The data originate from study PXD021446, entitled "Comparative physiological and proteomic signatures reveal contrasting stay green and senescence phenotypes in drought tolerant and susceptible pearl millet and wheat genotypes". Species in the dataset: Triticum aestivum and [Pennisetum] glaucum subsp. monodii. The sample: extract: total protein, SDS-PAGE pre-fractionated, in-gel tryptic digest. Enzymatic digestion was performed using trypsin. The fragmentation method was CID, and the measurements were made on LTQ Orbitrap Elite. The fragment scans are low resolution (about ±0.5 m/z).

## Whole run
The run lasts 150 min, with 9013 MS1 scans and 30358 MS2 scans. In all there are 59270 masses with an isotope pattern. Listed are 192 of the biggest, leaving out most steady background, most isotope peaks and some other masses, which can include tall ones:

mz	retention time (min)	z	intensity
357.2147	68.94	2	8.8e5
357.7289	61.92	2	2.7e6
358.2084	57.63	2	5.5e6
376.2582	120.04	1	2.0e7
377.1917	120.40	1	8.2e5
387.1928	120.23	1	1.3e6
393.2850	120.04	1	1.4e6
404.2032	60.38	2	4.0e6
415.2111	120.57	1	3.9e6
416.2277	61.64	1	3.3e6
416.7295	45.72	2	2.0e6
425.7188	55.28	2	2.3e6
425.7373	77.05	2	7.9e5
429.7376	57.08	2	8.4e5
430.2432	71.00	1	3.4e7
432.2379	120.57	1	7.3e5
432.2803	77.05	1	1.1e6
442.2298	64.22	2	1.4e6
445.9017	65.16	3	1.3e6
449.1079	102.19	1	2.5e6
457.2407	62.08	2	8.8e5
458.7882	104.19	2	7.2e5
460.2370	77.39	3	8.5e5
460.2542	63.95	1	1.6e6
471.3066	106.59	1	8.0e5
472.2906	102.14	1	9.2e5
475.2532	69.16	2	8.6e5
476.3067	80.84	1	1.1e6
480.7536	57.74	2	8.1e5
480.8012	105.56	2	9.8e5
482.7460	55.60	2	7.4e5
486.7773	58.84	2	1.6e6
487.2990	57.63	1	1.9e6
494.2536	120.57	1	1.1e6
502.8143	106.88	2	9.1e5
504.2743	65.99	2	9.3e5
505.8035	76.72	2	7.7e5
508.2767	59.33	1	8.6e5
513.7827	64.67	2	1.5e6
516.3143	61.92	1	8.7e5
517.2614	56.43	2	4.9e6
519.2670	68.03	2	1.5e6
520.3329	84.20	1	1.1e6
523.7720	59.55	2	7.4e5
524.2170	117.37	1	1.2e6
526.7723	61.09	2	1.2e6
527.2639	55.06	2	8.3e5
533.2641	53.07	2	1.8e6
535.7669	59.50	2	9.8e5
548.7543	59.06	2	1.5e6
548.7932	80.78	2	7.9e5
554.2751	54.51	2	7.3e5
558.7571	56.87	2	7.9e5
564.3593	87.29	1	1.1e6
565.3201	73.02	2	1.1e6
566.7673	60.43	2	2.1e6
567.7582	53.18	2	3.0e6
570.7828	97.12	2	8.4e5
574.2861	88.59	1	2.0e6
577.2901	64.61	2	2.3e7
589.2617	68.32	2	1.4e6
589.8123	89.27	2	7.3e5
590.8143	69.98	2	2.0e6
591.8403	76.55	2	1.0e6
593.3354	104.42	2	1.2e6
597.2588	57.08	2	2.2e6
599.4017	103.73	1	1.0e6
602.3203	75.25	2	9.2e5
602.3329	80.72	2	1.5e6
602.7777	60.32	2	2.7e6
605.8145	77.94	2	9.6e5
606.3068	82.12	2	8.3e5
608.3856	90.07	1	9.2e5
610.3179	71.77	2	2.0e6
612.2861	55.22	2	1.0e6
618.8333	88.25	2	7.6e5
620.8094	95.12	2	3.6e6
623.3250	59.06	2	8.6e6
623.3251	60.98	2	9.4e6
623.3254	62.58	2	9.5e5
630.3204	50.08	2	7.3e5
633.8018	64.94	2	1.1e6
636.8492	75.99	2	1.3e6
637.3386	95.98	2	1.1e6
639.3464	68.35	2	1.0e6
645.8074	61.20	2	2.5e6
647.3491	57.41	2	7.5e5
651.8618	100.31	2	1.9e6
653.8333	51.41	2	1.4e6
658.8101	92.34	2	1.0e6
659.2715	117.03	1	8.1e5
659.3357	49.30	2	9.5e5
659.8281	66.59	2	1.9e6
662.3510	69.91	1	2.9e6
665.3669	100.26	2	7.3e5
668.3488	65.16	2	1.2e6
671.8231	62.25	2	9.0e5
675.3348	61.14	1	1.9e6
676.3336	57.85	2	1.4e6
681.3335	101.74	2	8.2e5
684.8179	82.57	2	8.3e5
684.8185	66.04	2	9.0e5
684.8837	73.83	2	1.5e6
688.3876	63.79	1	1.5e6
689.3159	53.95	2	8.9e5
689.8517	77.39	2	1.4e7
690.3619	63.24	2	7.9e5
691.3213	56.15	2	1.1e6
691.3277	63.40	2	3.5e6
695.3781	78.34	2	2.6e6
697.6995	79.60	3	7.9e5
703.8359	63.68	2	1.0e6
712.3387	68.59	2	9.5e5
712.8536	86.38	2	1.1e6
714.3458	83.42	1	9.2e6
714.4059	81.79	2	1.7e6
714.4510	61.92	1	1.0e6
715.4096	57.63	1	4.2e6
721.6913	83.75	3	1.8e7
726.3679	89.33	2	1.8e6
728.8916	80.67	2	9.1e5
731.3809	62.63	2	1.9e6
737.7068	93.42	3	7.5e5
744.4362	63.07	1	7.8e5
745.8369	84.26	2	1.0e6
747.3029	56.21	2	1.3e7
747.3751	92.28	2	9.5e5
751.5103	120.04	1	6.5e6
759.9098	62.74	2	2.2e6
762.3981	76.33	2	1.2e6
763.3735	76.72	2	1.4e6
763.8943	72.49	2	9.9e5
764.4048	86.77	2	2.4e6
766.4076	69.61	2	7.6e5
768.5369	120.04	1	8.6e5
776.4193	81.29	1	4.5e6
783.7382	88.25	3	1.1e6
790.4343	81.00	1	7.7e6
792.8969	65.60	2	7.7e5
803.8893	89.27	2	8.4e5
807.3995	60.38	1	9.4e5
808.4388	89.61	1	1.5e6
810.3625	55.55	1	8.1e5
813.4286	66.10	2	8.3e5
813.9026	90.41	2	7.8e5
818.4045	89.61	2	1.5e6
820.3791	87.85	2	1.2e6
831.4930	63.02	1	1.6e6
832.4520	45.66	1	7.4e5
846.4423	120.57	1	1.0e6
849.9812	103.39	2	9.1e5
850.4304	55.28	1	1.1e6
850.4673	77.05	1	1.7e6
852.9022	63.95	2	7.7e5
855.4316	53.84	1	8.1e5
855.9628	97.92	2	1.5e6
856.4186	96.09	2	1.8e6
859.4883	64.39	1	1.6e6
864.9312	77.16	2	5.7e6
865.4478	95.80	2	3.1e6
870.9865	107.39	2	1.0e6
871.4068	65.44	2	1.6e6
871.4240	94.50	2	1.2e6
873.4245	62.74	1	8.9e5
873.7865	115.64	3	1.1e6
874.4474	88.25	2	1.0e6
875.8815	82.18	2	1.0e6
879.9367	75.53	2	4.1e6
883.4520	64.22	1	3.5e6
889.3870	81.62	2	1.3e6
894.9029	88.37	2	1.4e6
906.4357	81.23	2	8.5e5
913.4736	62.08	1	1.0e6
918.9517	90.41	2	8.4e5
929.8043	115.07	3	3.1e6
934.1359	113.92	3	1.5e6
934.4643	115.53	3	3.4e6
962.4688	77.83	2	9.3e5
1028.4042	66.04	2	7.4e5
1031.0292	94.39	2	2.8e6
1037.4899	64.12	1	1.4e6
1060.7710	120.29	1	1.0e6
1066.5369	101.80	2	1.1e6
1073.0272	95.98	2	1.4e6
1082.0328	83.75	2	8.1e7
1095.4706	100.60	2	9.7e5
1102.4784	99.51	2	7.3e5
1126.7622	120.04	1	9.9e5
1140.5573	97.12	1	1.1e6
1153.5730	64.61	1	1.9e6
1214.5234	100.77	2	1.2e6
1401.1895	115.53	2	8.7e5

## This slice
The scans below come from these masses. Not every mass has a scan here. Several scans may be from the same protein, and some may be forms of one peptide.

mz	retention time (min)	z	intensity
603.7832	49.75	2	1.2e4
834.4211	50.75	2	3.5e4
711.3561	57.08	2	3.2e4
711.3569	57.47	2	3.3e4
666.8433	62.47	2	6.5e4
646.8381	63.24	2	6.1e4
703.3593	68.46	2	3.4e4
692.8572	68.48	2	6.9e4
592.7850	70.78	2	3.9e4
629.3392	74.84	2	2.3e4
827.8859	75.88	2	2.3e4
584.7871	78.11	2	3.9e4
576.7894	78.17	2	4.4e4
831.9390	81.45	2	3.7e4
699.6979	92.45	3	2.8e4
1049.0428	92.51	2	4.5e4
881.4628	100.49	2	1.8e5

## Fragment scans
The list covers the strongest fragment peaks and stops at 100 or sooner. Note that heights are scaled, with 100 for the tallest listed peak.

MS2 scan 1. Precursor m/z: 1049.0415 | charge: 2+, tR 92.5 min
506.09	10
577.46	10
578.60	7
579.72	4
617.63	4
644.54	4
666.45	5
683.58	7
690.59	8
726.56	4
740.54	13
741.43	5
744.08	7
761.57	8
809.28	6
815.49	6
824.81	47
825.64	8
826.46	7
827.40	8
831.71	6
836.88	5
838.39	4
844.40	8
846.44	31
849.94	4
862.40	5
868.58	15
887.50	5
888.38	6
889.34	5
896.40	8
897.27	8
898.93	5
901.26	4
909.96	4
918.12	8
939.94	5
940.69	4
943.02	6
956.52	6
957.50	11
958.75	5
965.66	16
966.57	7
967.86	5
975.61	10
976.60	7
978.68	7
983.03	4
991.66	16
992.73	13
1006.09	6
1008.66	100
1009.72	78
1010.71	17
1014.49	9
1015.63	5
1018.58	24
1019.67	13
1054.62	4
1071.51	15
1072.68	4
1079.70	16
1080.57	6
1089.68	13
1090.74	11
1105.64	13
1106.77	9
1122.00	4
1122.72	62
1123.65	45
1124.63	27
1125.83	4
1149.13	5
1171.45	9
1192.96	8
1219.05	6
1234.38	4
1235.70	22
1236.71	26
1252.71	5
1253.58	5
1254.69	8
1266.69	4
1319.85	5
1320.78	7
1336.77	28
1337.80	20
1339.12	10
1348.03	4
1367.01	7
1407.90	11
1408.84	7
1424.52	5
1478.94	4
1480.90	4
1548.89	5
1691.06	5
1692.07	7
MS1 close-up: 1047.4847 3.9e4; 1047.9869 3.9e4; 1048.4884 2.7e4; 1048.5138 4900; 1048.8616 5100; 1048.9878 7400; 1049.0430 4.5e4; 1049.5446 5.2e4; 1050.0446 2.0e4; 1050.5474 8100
Call: VYGSPADATLNPK(+43.01)YAAFLR [85%]; something else [15%]
Annotation: y5 577.46 | y6 740.54 | y6 isotope 741.43 | b9-H2O 844.40 | y15++ 846.44 | b9 862.40 | y17++ 918.12 | b10-H2O 957.50 | b10 975.61 | b10 isotope 976.60 | y8-NH3 991.66 | y8 1008.66 | y8 isotope 1009.72 | b11 1089.68 | y9-NH3 1105.64 | y9-NH3 isotope 1106.77 | y9 1122.72 | y9 isotope 1123.65 | y10 1235.70 | y11-NH3 1319.85 | y11 1336.77 | y11 isotope 1337.80 | y12 1407.90 | y12 isotope 1408.84 | y15 1691.06

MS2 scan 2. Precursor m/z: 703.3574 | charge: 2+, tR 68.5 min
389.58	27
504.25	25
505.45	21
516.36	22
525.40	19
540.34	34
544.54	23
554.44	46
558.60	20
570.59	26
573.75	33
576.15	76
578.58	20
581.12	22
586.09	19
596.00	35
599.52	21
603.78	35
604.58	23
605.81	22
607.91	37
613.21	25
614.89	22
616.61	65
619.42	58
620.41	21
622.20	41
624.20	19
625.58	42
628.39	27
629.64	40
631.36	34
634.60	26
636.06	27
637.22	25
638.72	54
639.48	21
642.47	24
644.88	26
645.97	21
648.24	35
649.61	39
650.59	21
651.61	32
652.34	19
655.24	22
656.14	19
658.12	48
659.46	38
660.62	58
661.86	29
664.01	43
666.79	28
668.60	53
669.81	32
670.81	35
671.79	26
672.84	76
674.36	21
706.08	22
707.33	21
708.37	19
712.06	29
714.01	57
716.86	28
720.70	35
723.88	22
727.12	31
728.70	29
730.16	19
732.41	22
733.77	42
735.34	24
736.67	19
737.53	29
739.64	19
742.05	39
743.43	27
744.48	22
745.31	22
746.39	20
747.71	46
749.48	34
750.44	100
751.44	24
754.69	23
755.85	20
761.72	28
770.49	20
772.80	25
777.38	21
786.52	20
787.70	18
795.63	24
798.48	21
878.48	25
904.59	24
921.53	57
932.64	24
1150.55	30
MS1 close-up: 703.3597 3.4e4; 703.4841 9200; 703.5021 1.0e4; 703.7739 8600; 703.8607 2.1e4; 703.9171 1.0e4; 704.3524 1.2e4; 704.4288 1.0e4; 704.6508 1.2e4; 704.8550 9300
Call: GVVTQK(+43.01)MDDTIR [90%]
Annotation: y4 504.25 | y9++ 576.15 | y5 619.42 | y5 isotope 620.41 | y10++ 625.58 | y6 750.44 | y6 isotope 751.44 | b7-NH3 770.49 | y7 921.53 | y9 1150.55

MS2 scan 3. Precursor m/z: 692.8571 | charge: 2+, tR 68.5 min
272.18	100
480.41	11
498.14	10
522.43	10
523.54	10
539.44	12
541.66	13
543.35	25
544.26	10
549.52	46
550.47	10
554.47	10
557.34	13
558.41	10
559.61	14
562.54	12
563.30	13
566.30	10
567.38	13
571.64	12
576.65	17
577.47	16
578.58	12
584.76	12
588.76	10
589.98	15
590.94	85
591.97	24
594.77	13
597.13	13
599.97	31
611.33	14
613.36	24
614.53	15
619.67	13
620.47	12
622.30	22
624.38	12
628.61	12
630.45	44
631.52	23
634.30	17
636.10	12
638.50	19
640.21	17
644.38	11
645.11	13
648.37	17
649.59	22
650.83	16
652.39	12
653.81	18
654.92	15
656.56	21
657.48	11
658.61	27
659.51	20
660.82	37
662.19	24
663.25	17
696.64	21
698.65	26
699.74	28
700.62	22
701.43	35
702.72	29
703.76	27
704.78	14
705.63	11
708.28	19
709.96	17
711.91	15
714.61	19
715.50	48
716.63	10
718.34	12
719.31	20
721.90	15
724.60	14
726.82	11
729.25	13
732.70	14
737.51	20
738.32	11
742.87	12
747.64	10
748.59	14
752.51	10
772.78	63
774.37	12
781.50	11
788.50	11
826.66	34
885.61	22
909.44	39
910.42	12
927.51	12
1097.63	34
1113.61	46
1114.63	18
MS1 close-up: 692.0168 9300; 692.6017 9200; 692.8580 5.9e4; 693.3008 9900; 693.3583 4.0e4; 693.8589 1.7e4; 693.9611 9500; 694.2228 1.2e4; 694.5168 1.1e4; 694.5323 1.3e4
Call: VSTPDLAASGVDPR [99%]
Annotation: y2 272.18 | y5 543.35 | y5 isotope 544.26 | y11++ 549.52 | y12++ 599.97 | b6 613.36 | y6 630.45 | y6 isotope 631.52 | y7 701.43 | y9 885.61 | y11 1097.63 | b12 1113.61 | b12 isotope 1114.63

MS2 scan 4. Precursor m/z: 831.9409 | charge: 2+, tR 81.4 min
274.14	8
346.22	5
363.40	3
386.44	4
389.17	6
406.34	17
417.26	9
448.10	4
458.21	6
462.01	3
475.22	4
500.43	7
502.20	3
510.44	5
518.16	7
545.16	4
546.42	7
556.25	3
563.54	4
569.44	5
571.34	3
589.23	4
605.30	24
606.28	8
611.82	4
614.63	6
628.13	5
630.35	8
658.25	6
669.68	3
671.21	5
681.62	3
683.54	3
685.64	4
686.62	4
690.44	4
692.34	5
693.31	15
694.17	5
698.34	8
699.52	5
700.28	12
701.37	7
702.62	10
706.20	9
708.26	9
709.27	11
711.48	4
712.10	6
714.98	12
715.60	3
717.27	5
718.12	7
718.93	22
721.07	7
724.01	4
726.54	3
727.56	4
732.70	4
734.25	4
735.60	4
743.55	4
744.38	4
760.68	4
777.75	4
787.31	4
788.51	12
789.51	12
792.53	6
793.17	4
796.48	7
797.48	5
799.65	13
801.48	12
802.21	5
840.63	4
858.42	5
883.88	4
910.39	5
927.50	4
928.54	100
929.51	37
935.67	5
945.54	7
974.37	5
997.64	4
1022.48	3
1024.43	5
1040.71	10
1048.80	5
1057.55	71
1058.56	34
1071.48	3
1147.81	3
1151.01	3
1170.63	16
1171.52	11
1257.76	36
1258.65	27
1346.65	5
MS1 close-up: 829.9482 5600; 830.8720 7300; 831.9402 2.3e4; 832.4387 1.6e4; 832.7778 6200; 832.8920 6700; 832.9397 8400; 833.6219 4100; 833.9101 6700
Call: YAK(+43.01)SIEPILSEDVR [75%]; (+43.01)-YAKSIEPILSEDVR [10%]
The fragments leave the site open.
Annotation for the leading candidate: y2 274.14 | b3 406.34 | b4-H2O 475.22 | y4 518.16 | b5-NH3 589.23 | y5 605.30 | y6-H2O 700.28 | y12++ 714.98 | b6-H2O 717.27 | b8-H2O 927.50 | y8 928.54 | y8 isotope 929.51 | b8 945.54 | y9 1057.55 | y10 1170.63 | y10 isotope 1171.52 | y11 1257.76 | y11 isotope 1258.65

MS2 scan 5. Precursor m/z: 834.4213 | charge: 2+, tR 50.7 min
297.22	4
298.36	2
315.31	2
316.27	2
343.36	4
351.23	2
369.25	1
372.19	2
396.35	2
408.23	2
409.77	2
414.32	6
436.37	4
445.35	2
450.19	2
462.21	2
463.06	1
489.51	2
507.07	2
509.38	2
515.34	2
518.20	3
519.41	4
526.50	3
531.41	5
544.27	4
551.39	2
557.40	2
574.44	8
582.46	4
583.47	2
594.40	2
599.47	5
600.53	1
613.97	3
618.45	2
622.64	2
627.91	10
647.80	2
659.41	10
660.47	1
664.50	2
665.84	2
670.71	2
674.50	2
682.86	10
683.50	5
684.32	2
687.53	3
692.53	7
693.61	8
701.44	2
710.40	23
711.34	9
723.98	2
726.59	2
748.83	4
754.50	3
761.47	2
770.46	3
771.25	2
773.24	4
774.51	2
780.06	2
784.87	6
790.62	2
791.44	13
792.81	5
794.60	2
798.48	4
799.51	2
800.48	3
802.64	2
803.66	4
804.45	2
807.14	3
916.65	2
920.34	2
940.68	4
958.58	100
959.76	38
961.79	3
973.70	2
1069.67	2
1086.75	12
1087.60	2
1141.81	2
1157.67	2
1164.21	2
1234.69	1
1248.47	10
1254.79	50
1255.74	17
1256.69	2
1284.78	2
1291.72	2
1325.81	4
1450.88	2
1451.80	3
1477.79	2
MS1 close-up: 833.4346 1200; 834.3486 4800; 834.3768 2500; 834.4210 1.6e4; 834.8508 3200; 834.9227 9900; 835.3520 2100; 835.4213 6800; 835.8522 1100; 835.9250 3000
Call: VGEQPAQPTTGSTAPAR [99%]
Annotation: y3 343.36 | b6 582.46 | b6 isotope 583.47 | y13++ 627.91 | y7 659.41 | y7 isotope 660.47 | y14-H2O++ 682.86 | b7 710.40 | b7 isotope 711.34 | y10 958.58 | y10 isotope 959.76 | y11-NH3 1069.67 | y11 1086.75 | y11 isotope 1087.60 | y12 1157.67 | y13 1254.79 | y13 isotope 1255.74 | b14 1325.81

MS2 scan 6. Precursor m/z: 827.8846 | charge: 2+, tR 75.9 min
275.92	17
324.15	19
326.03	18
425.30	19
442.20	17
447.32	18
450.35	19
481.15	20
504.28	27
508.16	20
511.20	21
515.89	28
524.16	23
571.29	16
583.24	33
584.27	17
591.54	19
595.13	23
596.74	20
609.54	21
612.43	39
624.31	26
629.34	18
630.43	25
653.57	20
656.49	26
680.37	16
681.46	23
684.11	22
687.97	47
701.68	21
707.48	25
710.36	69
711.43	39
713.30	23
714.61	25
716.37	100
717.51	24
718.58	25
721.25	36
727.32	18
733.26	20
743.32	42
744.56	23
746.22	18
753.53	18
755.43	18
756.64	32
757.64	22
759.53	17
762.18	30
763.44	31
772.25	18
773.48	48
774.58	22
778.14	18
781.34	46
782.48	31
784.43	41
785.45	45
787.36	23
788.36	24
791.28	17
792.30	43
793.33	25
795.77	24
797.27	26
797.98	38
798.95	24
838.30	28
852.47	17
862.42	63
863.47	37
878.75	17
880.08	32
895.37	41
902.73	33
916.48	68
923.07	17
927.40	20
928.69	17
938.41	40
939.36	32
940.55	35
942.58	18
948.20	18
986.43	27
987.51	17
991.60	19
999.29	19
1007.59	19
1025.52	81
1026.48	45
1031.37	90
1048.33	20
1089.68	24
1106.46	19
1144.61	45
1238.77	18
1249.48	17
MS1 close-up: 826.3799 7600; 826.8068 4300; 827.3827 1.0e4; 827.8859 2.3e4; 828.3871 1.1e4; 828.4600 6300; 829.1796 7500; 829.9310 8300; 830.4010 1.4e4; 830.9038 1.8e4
Call: AM(+15.99)EYIDVTPDVETR [98%]
Annotation: y4 504.28 | b4 511.20 | b5 624.31 | y6 716.37 | y6 isotope 717.51 | b6-H2O 721.25 | y13++ 792.30 | b7 838.30 | y8 916.48 | y9 1031.37 | y10 1144.61

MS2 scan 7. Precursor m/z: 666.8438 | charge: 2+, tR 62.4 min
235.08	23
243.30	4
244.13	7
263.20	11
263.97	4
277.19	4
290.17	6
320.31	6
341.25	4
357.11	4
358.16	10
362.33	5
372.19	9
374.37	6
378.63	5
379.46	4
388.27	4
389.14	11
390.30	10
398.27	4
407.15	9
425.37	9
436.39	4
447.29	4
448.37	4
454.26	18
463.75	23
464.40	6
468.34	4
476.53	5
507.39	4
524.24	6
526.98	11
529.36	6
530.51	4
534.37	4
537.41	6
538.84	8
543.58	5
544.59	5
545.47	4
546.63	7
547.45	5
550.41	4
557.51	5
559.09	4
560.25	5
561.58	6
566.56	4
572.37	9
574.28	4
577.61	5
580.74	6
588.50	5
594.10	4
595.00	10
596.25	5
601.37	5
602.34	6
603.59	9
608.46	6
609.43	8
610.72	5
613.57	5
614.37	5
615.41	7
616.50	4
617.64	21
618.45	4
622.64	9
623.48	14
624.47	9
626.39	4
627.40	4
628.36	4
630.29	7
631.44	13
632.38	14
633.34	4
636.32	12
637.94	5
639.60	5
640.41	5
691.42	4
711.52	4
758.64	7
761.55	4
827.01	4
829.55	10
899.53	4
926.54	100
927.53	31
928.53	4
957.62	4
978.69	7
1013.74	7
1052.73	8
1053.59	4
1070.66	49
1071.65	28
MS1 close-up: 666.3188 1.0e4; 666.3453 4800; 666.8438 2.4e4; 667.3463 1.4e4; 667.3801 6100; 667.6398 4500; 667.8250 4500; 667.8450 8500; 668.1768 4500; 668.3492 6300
Compared with scan 1, this peptide measures about 764.40 Da lighter. Shifted by that mass, divided by the ion's charge: that scan's y8 to 244.13 (y2 here), y9 to 358.16 (y3 here), y11 to 572.37 (y5 here), y15 to 926.54 (y9 here), y15++ to 463.75 (y9++ here).
Call: VYGSPADATLNPK [99%]
Annotation: a2 235.08 | y2 244.13 | b2 263.20 | y3-NH3 341.25 | y3 358.16 | b4-H2O 389.14 | b4 407.15 | y4-NH3 454.26 | y9++ 463.75 | y11-H2O++ 526.98 | y5 572.37 | y12++ 617.64 | y6-NH3 626.39 | y8 829.55 | y9 926.54 | y9 isotope 927.53 | y11 1070.66 | y11 isotope 1071.65

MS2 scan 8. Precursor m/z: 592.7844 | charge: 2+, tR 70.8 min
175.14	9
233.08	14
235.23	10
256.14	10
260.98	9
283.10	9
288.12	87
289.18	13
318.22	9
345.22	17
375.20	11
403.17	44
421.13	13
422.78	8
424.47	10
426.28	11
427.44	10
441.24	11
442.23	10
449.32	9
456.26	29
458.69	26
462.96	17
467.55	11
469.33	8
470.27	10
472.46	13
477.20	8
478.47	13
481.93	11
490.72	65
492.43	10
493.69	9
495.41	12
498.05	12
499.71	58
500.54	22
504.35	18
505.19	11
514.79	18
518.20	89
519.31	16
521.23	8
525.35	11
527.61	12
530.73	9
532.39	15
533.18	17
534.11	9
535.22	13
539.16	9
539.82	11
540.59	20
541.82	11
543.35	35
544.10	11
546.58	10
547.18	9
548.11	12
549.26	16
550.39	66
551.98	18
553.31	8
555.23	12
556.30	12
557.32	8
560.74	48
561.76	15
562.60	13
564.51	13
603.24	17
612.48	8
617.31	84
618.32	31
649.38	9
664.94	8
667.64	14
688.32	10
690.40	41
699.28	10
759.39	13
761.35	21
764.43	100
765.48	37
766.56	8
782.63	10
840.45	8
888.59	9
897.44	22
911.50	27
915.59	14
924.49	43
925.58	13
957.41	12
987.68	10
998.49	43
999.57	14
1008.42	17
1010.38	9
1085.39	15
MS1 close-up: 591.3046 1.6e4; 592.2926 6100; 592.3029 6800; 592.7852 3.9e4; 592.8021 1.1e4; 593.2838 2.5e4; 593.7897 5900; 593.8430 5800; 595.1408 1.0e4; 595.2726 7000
Call: VSSM(+15.99)FVDDLR [99%]
Annotation: y1 175.14 | b3-H2O 256.14 | y2 288.12 | y3 403.17 | b4 421.13 | y8++ 499.71 | y4 518.20 | y4 isotope 519.31 | y9++ 543.35 | y5 617.31 | y5 isotope 618.32 | b6-H2O 649.38 | y6 764.43 | y6 isotope 765.48 | b8 897.44 | y7 911.50 | y8 998.49 | y8 isotope 999.57 | b9 1010.38 | y9 1085.39

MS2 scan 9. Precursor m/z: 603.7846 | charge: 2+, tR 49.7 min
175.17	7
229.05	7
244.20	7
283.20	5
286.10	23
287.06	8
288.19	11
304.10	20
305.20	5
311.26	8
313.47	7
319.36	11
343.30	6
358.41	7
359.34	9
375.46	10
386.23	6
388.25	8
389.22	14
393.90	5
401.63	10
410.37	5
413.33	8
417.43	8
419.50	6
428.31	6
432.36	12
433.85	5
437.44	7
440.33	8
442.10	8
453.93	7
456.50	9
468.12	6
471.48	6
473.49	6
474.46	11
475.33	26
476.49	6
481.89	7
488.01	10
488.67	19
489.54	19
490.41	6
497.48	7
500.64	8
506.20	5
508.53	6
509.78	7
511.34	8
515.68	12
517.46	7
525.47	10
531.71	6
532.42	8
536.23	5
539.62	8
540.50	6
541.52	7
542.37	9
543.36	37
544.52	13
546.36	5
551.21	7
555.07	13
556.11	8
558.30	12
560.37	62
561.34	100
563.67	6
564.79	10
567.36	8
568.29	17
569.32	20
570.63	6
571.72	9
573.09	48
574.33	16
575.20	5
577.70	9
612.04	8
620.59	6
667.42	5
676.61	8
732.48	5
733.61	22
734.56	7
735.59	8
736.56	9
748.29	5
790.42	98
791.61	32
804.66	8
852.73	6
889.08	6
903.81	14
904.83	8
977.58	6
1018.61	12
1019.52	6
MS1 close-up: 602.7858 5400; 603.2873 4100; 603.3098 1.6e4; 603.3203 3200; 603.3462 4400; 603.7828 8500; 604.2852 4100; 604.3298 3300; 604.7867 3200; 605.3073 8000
Call: TSDIGEESNVR [80%]; something else [20%]
Annotation: y1 175.17 | b3-H2O 286.10 | b3 304.10 | y3 388.25 | a4 389.22 | b4 417.43 | b5 474.46 | y4 475.33 | y4 isotope 476.49 | b7 732.48 | y6 733.61 | y6 isotope 734.56 | y7 790.42 | y7 isotope 791.61 | y8 903.81 | y8 isotope 904.83 | y9 1018.61 | y9 isotope 1019.52

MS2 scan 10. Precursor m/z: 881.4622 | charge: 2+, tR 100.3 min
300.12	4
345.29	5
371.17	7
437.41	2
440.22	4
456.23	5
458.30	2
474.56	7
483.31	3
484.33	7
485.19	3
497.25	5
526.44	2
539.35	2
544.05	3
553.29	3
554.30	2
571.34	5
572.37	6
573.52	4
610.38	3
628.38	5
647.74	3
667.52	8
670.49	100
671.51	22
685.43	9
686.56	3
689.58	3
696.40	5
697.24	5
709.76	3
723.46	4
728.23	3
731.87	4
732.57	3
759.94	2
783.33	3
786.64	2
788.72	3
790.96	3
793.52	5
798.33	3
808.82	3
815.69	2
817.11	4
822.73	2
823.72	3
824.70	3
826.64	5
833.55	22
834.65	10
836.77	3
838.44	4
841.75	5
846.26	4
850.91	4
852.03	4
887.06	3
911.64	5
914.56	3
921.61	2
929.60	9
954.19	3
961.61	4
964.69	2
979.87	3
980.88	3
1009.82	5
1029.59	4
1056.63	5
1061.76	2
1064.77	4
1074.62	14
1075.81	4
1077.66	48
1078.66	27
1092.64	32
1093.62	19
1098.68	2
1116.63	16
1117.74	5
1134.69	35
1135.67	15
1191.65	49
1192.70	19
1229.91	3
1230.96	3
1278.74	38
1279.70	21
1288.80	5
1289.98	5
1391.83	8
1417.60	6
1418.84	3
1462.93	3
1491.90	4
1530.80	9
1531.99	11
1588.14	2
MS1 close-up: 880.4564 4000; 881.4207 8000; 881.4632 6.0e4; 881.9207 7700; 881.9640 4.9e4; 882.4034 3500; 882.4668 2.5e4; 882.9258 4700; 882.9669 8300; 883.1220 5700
Call: DAIALSGGPFYPVELGR [99%]
Annotation: y3 345.29 | b5 484.33 | b5 isotope 485.19 | y9++ 539.35 | b6-H2O 553.29 | b6 571.34 | b7-H2O 610.38 | b7 628.38 | b8-H2O 667.52 | y6 670.49 | y6 isotope 671.51 | b8 685.43 | b8 isotope 686.56 | y7 833.55 | y7 isotope 834.65 | b10-H2O 911.64 | b10 929.60 | b11-H2O 1074.62 | b11-H2O isotope 1075.81 | y9 1077.66 | y9 isotope 1078.66 | b11 1092.64 | b11 isotope 1093.62 | y10-H2O 1116.63 | y10 1134.69 | y10 isotope 1135.67 | y11 1191.65 | y11 isotope 1192.70 | y12 1278.74 | y12 isotope 1279.70 | b13 1288.80 | b13 isotope 1289.98 | y13 1391.83 | y14 1462.93 | b15 1530.80

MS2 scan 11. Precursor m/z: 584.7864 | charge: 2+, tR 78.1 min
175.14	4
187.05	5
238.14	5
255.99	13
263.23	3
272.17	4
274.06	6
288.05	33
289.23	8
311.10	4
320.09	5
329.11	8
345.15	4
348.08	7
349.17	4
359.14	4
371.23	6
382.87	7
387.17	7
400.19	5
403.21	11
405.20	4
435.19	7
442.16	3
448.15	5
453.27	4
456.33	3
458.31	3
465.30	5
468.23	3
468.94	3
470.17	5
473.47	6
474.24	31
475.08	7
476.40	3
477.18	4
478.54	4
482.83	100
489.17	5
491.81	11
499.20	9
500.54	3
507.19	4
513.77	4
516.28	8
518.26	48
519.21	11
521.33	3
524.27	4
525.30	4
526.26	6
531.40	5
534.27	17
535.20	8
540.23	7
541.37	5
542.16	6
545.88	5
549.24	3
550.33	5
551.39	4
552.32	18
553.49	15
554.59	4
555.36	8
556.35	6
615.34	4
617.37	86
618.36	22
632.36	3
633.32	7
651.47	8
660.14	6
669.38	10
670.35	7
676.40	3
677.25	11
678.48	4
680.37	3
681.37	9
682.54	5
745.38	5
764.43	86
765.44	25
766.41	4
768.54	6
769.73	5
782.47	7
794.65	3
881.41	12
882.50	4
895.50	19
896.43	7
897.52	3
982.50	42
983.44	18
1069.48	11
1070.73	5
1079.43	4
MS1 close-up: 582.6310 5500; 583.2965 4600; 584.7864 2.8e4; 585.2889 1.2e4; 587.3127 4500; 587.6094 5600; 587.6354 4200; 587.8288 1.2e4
Compared with scan 8, the neutral mass is about 16.00 Da lighter. Recurring here: scan 8's y1, y2, y3, y4, y5 and y6. Shifted by that mass, divided by the ion's charge: scan 8's b4 to 405.20, b8 to 881.41, y7 to 895.50, y8 to 982.50, y8++ to 491.81.
Call: VSSMFVDDLR [99%]
Annotation: y1 175.14 | b2 187.05 | y2 288.05 | b4-H2O 387.17 | y3 403.21 | b4 405.20 | y8-H2O++ 482.83 | y8++ 491.81 | y4 518.26 | y4 isotope 519.21 | b5-H2O 534.27 | b5-H2O isotope 535.20 | b5 552.32 | y5 617.37 | y5 isotope 618.36 | b6-H2O 633.32 | b6 651.47 | y6 764.43 | y6 isotope 765.44 | b7 766.41 | b8 881.41 | b8 isotope 882.50 | y7 895.50 | y7 isotope 896.43 | y8 982.50 | y8 isotope 983.44 | y9 1069.48

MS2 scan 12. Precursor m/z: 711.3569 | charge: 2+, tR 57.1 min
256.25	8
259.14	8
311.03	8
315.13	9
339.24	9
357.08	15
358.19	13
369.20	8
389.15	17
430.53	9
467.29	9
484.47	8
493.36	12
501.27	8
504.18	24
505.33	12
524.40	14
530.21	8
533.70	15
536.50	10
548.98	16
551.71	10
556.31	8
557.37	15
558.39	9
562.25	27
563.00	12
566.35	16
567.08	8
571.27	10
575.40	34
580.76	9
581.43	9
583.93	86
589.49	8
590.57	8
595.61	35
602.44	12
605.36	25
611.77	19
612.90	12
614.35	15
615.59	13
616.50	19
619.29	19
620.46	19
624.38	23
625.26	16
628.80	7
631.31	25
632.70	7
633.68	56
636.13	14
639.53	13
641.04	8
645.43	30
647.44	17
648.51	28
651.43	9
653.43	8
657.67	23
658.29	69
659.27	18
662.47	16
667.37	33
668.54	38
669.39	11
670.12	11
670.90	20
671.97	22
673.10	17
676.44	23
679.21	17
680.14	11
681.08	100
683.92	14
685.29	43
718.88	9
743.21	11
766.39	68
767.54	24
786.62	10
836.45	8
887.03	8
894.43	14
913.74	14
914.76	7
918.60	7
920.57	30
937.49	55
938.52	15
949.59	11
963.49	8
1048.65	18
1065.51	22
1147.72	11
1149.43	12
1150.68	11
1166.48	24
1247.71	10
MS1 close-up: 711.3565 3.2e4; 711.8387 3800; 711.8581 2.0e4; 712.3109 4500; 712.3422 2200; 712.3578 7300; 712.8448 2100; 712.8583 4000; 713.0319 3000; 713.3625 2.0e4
Against scan 2, the neutral mass is about 16.00 Da heavier. The peaks in common include scan 2's y4 and y5. Shifted by that mass, divided by the ion's charge: that scan's y6 to 766.39, y7 to 937.49, y9 to 1166.48, y9++ to 583.93, y10++ to 633.68.
Call: GVVTQK(+43.01)M(+15.99)DDTIR [90%]
Annotation: b3 256.25 | b4-H2O 339.24 | b4 357.08 | y3 389.15 | b5-H2O 467.29 | y4 504.18 | y9++ 583.93 | y5 619.29 | y10++ 633.68 | y6 766.39 | y6 isotope 767.54 | b8 918.60 | y7 937.49 | y7 isotope 938.52 | y8 1065.51 | y9 1166.48 | b11 or y10-H2O 1247.71

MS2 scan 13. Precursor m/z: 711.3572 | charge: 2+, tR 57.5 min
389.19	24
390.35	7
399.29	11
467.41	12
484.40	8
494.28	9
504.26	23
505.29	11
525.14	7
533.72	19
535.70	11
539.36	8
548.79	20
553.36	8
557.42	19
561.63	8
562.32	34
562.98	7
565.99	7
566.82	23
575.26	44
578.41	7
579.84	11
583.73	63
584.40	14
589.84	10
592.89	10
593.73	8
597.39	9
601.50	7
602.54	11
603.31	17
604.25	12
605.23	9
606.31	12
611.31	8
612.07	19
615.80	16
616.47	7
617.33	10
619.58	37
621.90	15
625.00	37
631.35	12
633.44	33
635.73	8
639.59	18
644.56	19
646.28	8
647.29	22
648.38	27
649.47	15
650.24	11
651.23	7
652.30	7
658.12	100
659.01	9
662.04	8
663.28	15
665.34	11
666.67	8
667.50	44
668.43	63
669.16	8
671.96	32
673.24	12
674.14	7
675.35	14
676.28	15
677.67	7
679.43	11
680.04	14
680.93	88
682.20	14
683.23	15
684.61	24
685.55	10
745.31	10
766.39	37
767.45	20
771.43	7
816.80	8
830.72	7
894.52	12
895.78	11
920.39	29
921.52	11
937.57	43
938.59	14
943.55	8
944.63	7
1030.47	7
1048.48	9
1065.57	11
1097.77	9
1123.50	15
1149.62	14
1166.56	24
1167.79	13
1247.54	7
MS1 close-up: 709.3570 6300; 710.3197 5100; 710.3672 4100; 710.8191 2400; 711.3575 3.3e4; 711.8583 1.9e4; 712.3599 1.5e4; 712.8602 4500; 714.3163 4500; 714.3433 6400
Same precursor as scan 12 and at about the same time. The peaks in common include that scan's y4, y5, y6, y7, y8, y9, y9++ and y10++.
Call: GVVTQK(+43.01)M(+15.99)DDTIR [90%]
Annotation: y3 389.19 | y3 isotope 390.35 | b5-H2O 467.41 | y4 504.26 | y4 isotope 505.29 | y9++ 583.73 | y5 619.58 | y10++ 633.44 | y6 766.39 | y6 isotope 767.45 | y7 937.57 | y7 isotope 938.59 | y8 1065.57 | y9 1166.56

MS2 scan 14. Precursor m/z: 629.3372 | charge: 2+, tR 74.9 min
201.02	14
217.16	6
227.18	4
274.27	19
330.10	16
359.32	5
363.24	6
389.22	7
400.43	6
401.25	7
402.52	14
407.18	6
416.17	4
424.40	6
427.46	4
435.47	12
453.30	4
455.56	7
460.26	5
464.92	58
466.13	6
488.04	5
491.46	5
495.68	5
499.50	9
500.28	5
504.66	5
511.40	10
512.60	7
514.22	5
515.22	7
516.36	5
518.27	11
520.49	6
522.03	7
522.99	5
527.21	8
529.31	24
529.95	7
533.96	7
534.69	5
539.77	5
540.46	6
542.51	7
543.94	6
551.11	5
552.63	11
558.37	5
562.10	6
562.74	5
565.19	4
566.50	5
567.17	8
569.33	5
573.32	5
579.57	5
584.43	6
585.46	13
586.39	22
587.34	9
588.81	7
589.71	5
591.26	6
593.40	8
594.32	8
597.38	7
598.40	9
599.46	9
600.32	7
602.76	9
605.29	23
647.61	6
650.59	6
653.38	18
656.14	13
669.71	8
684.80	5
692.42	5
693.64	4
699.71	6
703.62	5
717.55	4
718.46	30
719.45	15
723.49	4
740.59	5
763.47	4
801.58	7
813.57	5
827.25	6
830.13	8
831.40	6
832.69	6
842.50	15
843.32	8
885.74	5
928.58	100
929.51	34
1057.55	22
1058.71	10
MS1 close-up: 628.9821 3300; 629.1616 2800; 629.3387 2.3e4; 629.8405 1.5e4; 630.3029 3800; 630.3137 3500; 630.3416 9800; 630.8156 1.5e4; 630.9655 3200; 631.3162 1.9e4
Call: SIEPILSEDVR [99%]
Annotation: b2 201.02 | y2 274.27 | b3 330.10 | y3 389.22 | y8++ 464.92 | y4 518.27 | y9++ 529.31 | y5 605.29 | b6 653.38 | y6 718.46 | y6 isotope 719.45 | y7 831.40 | y8 928.58 | y8 isotope 929.51 | y9 1057.55 | y9 isotope 1058.71

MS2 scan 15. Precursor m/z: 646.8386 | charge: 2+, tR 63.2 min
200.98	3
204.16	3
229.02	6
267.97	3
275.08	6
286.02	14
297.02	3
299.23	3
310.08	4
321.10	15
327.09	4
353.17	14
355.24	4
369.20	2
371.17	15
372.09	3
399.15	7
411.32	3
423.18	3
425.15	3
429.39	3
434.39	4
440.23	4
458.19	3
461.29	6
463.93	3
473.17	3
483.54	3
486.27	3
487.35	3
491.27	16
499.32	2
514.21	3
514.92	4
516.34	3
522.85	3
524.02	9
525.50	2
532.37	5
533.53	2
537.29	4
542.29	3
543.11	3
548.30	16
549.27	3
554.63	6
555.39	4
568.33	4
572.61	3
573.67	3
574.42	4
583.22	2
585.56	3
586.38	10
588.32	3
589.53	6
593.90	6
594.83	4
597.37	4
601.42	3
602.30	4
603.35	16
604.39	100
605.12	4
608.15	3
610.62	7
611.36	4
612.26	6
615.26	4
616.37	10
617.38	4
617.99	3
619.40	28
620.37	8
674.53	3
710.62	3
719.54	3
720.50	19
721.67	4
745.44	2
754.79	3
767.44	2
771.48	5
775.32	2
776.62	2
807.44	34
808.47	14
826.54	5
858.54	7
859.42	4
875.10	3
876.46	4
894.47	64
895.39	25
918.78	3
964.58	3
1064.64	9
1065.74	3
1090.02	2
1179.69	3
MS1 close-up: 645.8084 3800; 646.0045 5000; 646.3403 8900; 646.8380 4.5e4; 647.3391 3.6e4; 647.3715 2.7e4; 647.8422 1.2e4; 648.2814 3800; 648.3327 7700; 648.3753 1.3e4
Call: LDGLSSTASSVAGK [99%]
Annotation: y2 204.16 | b3 286.02 | a4 371.17 | b4 399.15 | y5 461.29 | b5 486.27 | y12-H2O++ 524.02 | y6 548.30 | y6 isotope 549.27 | y7-H2O 601.42 | y7-NH3 602.30 | y7 619.40 | y7 isotope 620.37 | y8 720.50 | y8 isotope 721.67 | b8 745.44 | y9 807.44 | y9 isotope 808.47 | y10-H2O 876.46 | y10 894.47 | y10 isotope 895.39 | y12 1064.64 | y12 isotope 1065.74 | y13 1179.69

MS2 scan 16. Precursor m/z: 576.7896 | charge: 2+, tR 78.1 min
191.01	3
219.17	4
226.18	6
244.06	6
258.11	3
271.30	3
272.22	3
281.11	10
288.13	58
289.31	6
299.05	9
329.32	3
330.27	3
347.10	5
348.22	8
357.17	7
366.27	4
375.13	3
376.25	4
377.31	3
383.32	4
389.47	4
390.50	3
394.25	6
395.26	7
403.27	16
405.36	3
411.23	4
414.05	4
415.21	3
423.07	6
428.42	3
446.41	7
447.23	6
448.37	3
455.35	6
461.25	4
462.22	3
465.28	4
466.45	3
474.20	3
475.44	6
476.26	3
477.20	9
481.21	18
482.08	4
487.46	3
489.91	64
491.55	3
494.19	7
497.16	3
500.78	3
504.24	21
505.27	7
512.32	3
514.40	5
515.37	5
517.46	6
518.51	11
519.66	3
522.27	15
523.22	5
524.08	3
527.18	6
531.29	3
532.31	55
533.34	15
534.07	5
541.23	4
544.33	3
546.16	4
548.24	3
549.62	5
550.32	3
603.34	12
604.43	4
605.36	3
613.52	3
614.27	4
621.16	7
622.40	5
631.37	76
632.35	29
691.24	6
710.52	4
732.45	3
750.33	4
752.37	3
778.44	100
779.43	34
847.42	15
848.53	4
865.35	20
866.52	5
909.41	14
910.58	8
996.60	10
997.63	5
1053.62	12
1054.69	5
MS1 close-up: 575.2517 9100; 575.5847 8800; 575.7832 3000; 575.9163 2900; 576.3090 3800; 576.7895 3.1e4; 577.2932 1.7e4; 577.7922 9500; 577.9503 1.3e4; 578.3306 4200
Call: VGSMFVEDLR [99%]
Annotation: b3-H2O 226.18 | y2 288.13 | b4-H2O 357.17 | b4 375.13 | y3 403.27 | y8-H2O++ 489.91 | b5-H2O 504.24 | b5-H2O isotope 505.27 | y9-H2O++ 518.51 | b5 522.27 | b5 isotope 523.22 | y4 532.31 | y4 isotope 533.34 | b6-H2O 603.34 | b6-H2O isotope 604.43 | y5 631.37 | y5 isotope 632.35 | b7-H2O 732.45 | b7 750.33 | y6 778.44 | y6 isotope 779.43 | b8-H2O 847.42 | b8-H2O isotope 848.53 | b8 865.35 | b8 isotope 866.52 | y7 909.41 | y7 isotope 910.58 | y8 996.60 | y8 isotope 997.63 | y9 1053.62 | y9 isotope 1054.69

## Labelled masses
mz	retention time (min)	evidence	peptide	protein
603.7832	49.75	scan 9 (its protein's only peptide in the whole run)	TSDIGEESNVR (uncertain)	1-phosphatidylinositol 4-kinase (A0A9R1KFM2), if the peptide is right (rests on one peptide)
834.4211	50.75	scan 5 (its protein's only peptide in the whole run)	VGEQPAQPTTGSTAPAR	Sucrose synthase (A0A3B6U582) (rests on one peptide)
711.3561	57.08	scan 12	GVVTQK(+43.01)M(+15.99)DDTIR	Peroxidase (A0A9R1I0J7)
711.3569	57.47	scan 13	GVVTQK(+43.01)M(+15.99)DDTIR	Peroxidase (A0A9R1I0J7)
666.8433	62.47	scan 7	VYGSPADATLNPK	Peroxidase (A0A9R1I0J7)
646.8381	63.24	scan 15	LDGLSSTASSVAGK	Peroxidase (A0A9R1I0J7)
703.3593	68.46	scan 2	GVVTQK(+43.01)MDDTIR	Peroxidase (A0A9R1I0J7)
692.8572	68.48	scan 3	VSTPDLAASGVDPR	AB hydrolase-1 domain-containing protein (A0A3B6IX60)
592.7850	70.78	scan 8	VSSM(+15.99)FVDDLR	a variant or close relative of AB hydrolase-1 domain-containing protein (A0A3B6IX60)
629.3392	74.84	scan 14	SIEPILSEDVR	SAC domain-containing protein (A0A3B6A110)
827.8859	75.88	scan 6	AM(+15.99)EYIDVTPDVETR	PCI domain-containing protein (A0A3B6HYT3)
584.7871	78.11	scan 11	VSSMFVDDLR	a variant or close relative of AB hydrolase-1 domain-containing protein (A0A3B6IX60)
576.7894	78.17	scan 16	VGSMFVEDLR	AB hydrolase-1 domain-containing protein (A0A3B6IX60)
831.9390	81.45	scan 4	YAK(+43.01)SIEPILSEDVR (site uncertain)	SAC domain-containing protein (A0A3B6A110)
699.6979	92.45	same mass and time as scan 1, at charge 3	VYGSPADATLNPK(+43.01)YAAFLR	Peroxidase (A0A9R1I0J7)
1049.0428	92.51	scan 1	VYGSPADATLNPK(+43.01)YAAFLR	Peroxidase (A0A9R1I0J7)
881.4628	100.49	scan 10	DAIALSGGPFYPVELGR	Peroxidase (A0A9R1I0J7)

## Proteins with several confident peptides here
- Scans 1, 2, 7, 10, 12, 13 and 15: 5 peptides of Peroxidase (CFC21_079632, A0A9R1I0J7, Triticum aestivum). These scans cover residues 44-55, 132-162 and 208-226 of its 322 residues.
- Scans 3, 8, 11 and 16: 3 peptides of AB hydrolase-1 domain-containing protein (LOC123089267, A0A3B6IX60, Triticum aestivum) or of its close relatives.
- Scans 4 and 14: 2 peptides of SAC domain-containing protein (LOC123183133, A0A3B6A110, Triticum aestivum). These scans cover residues 400-413 of its 668 residues.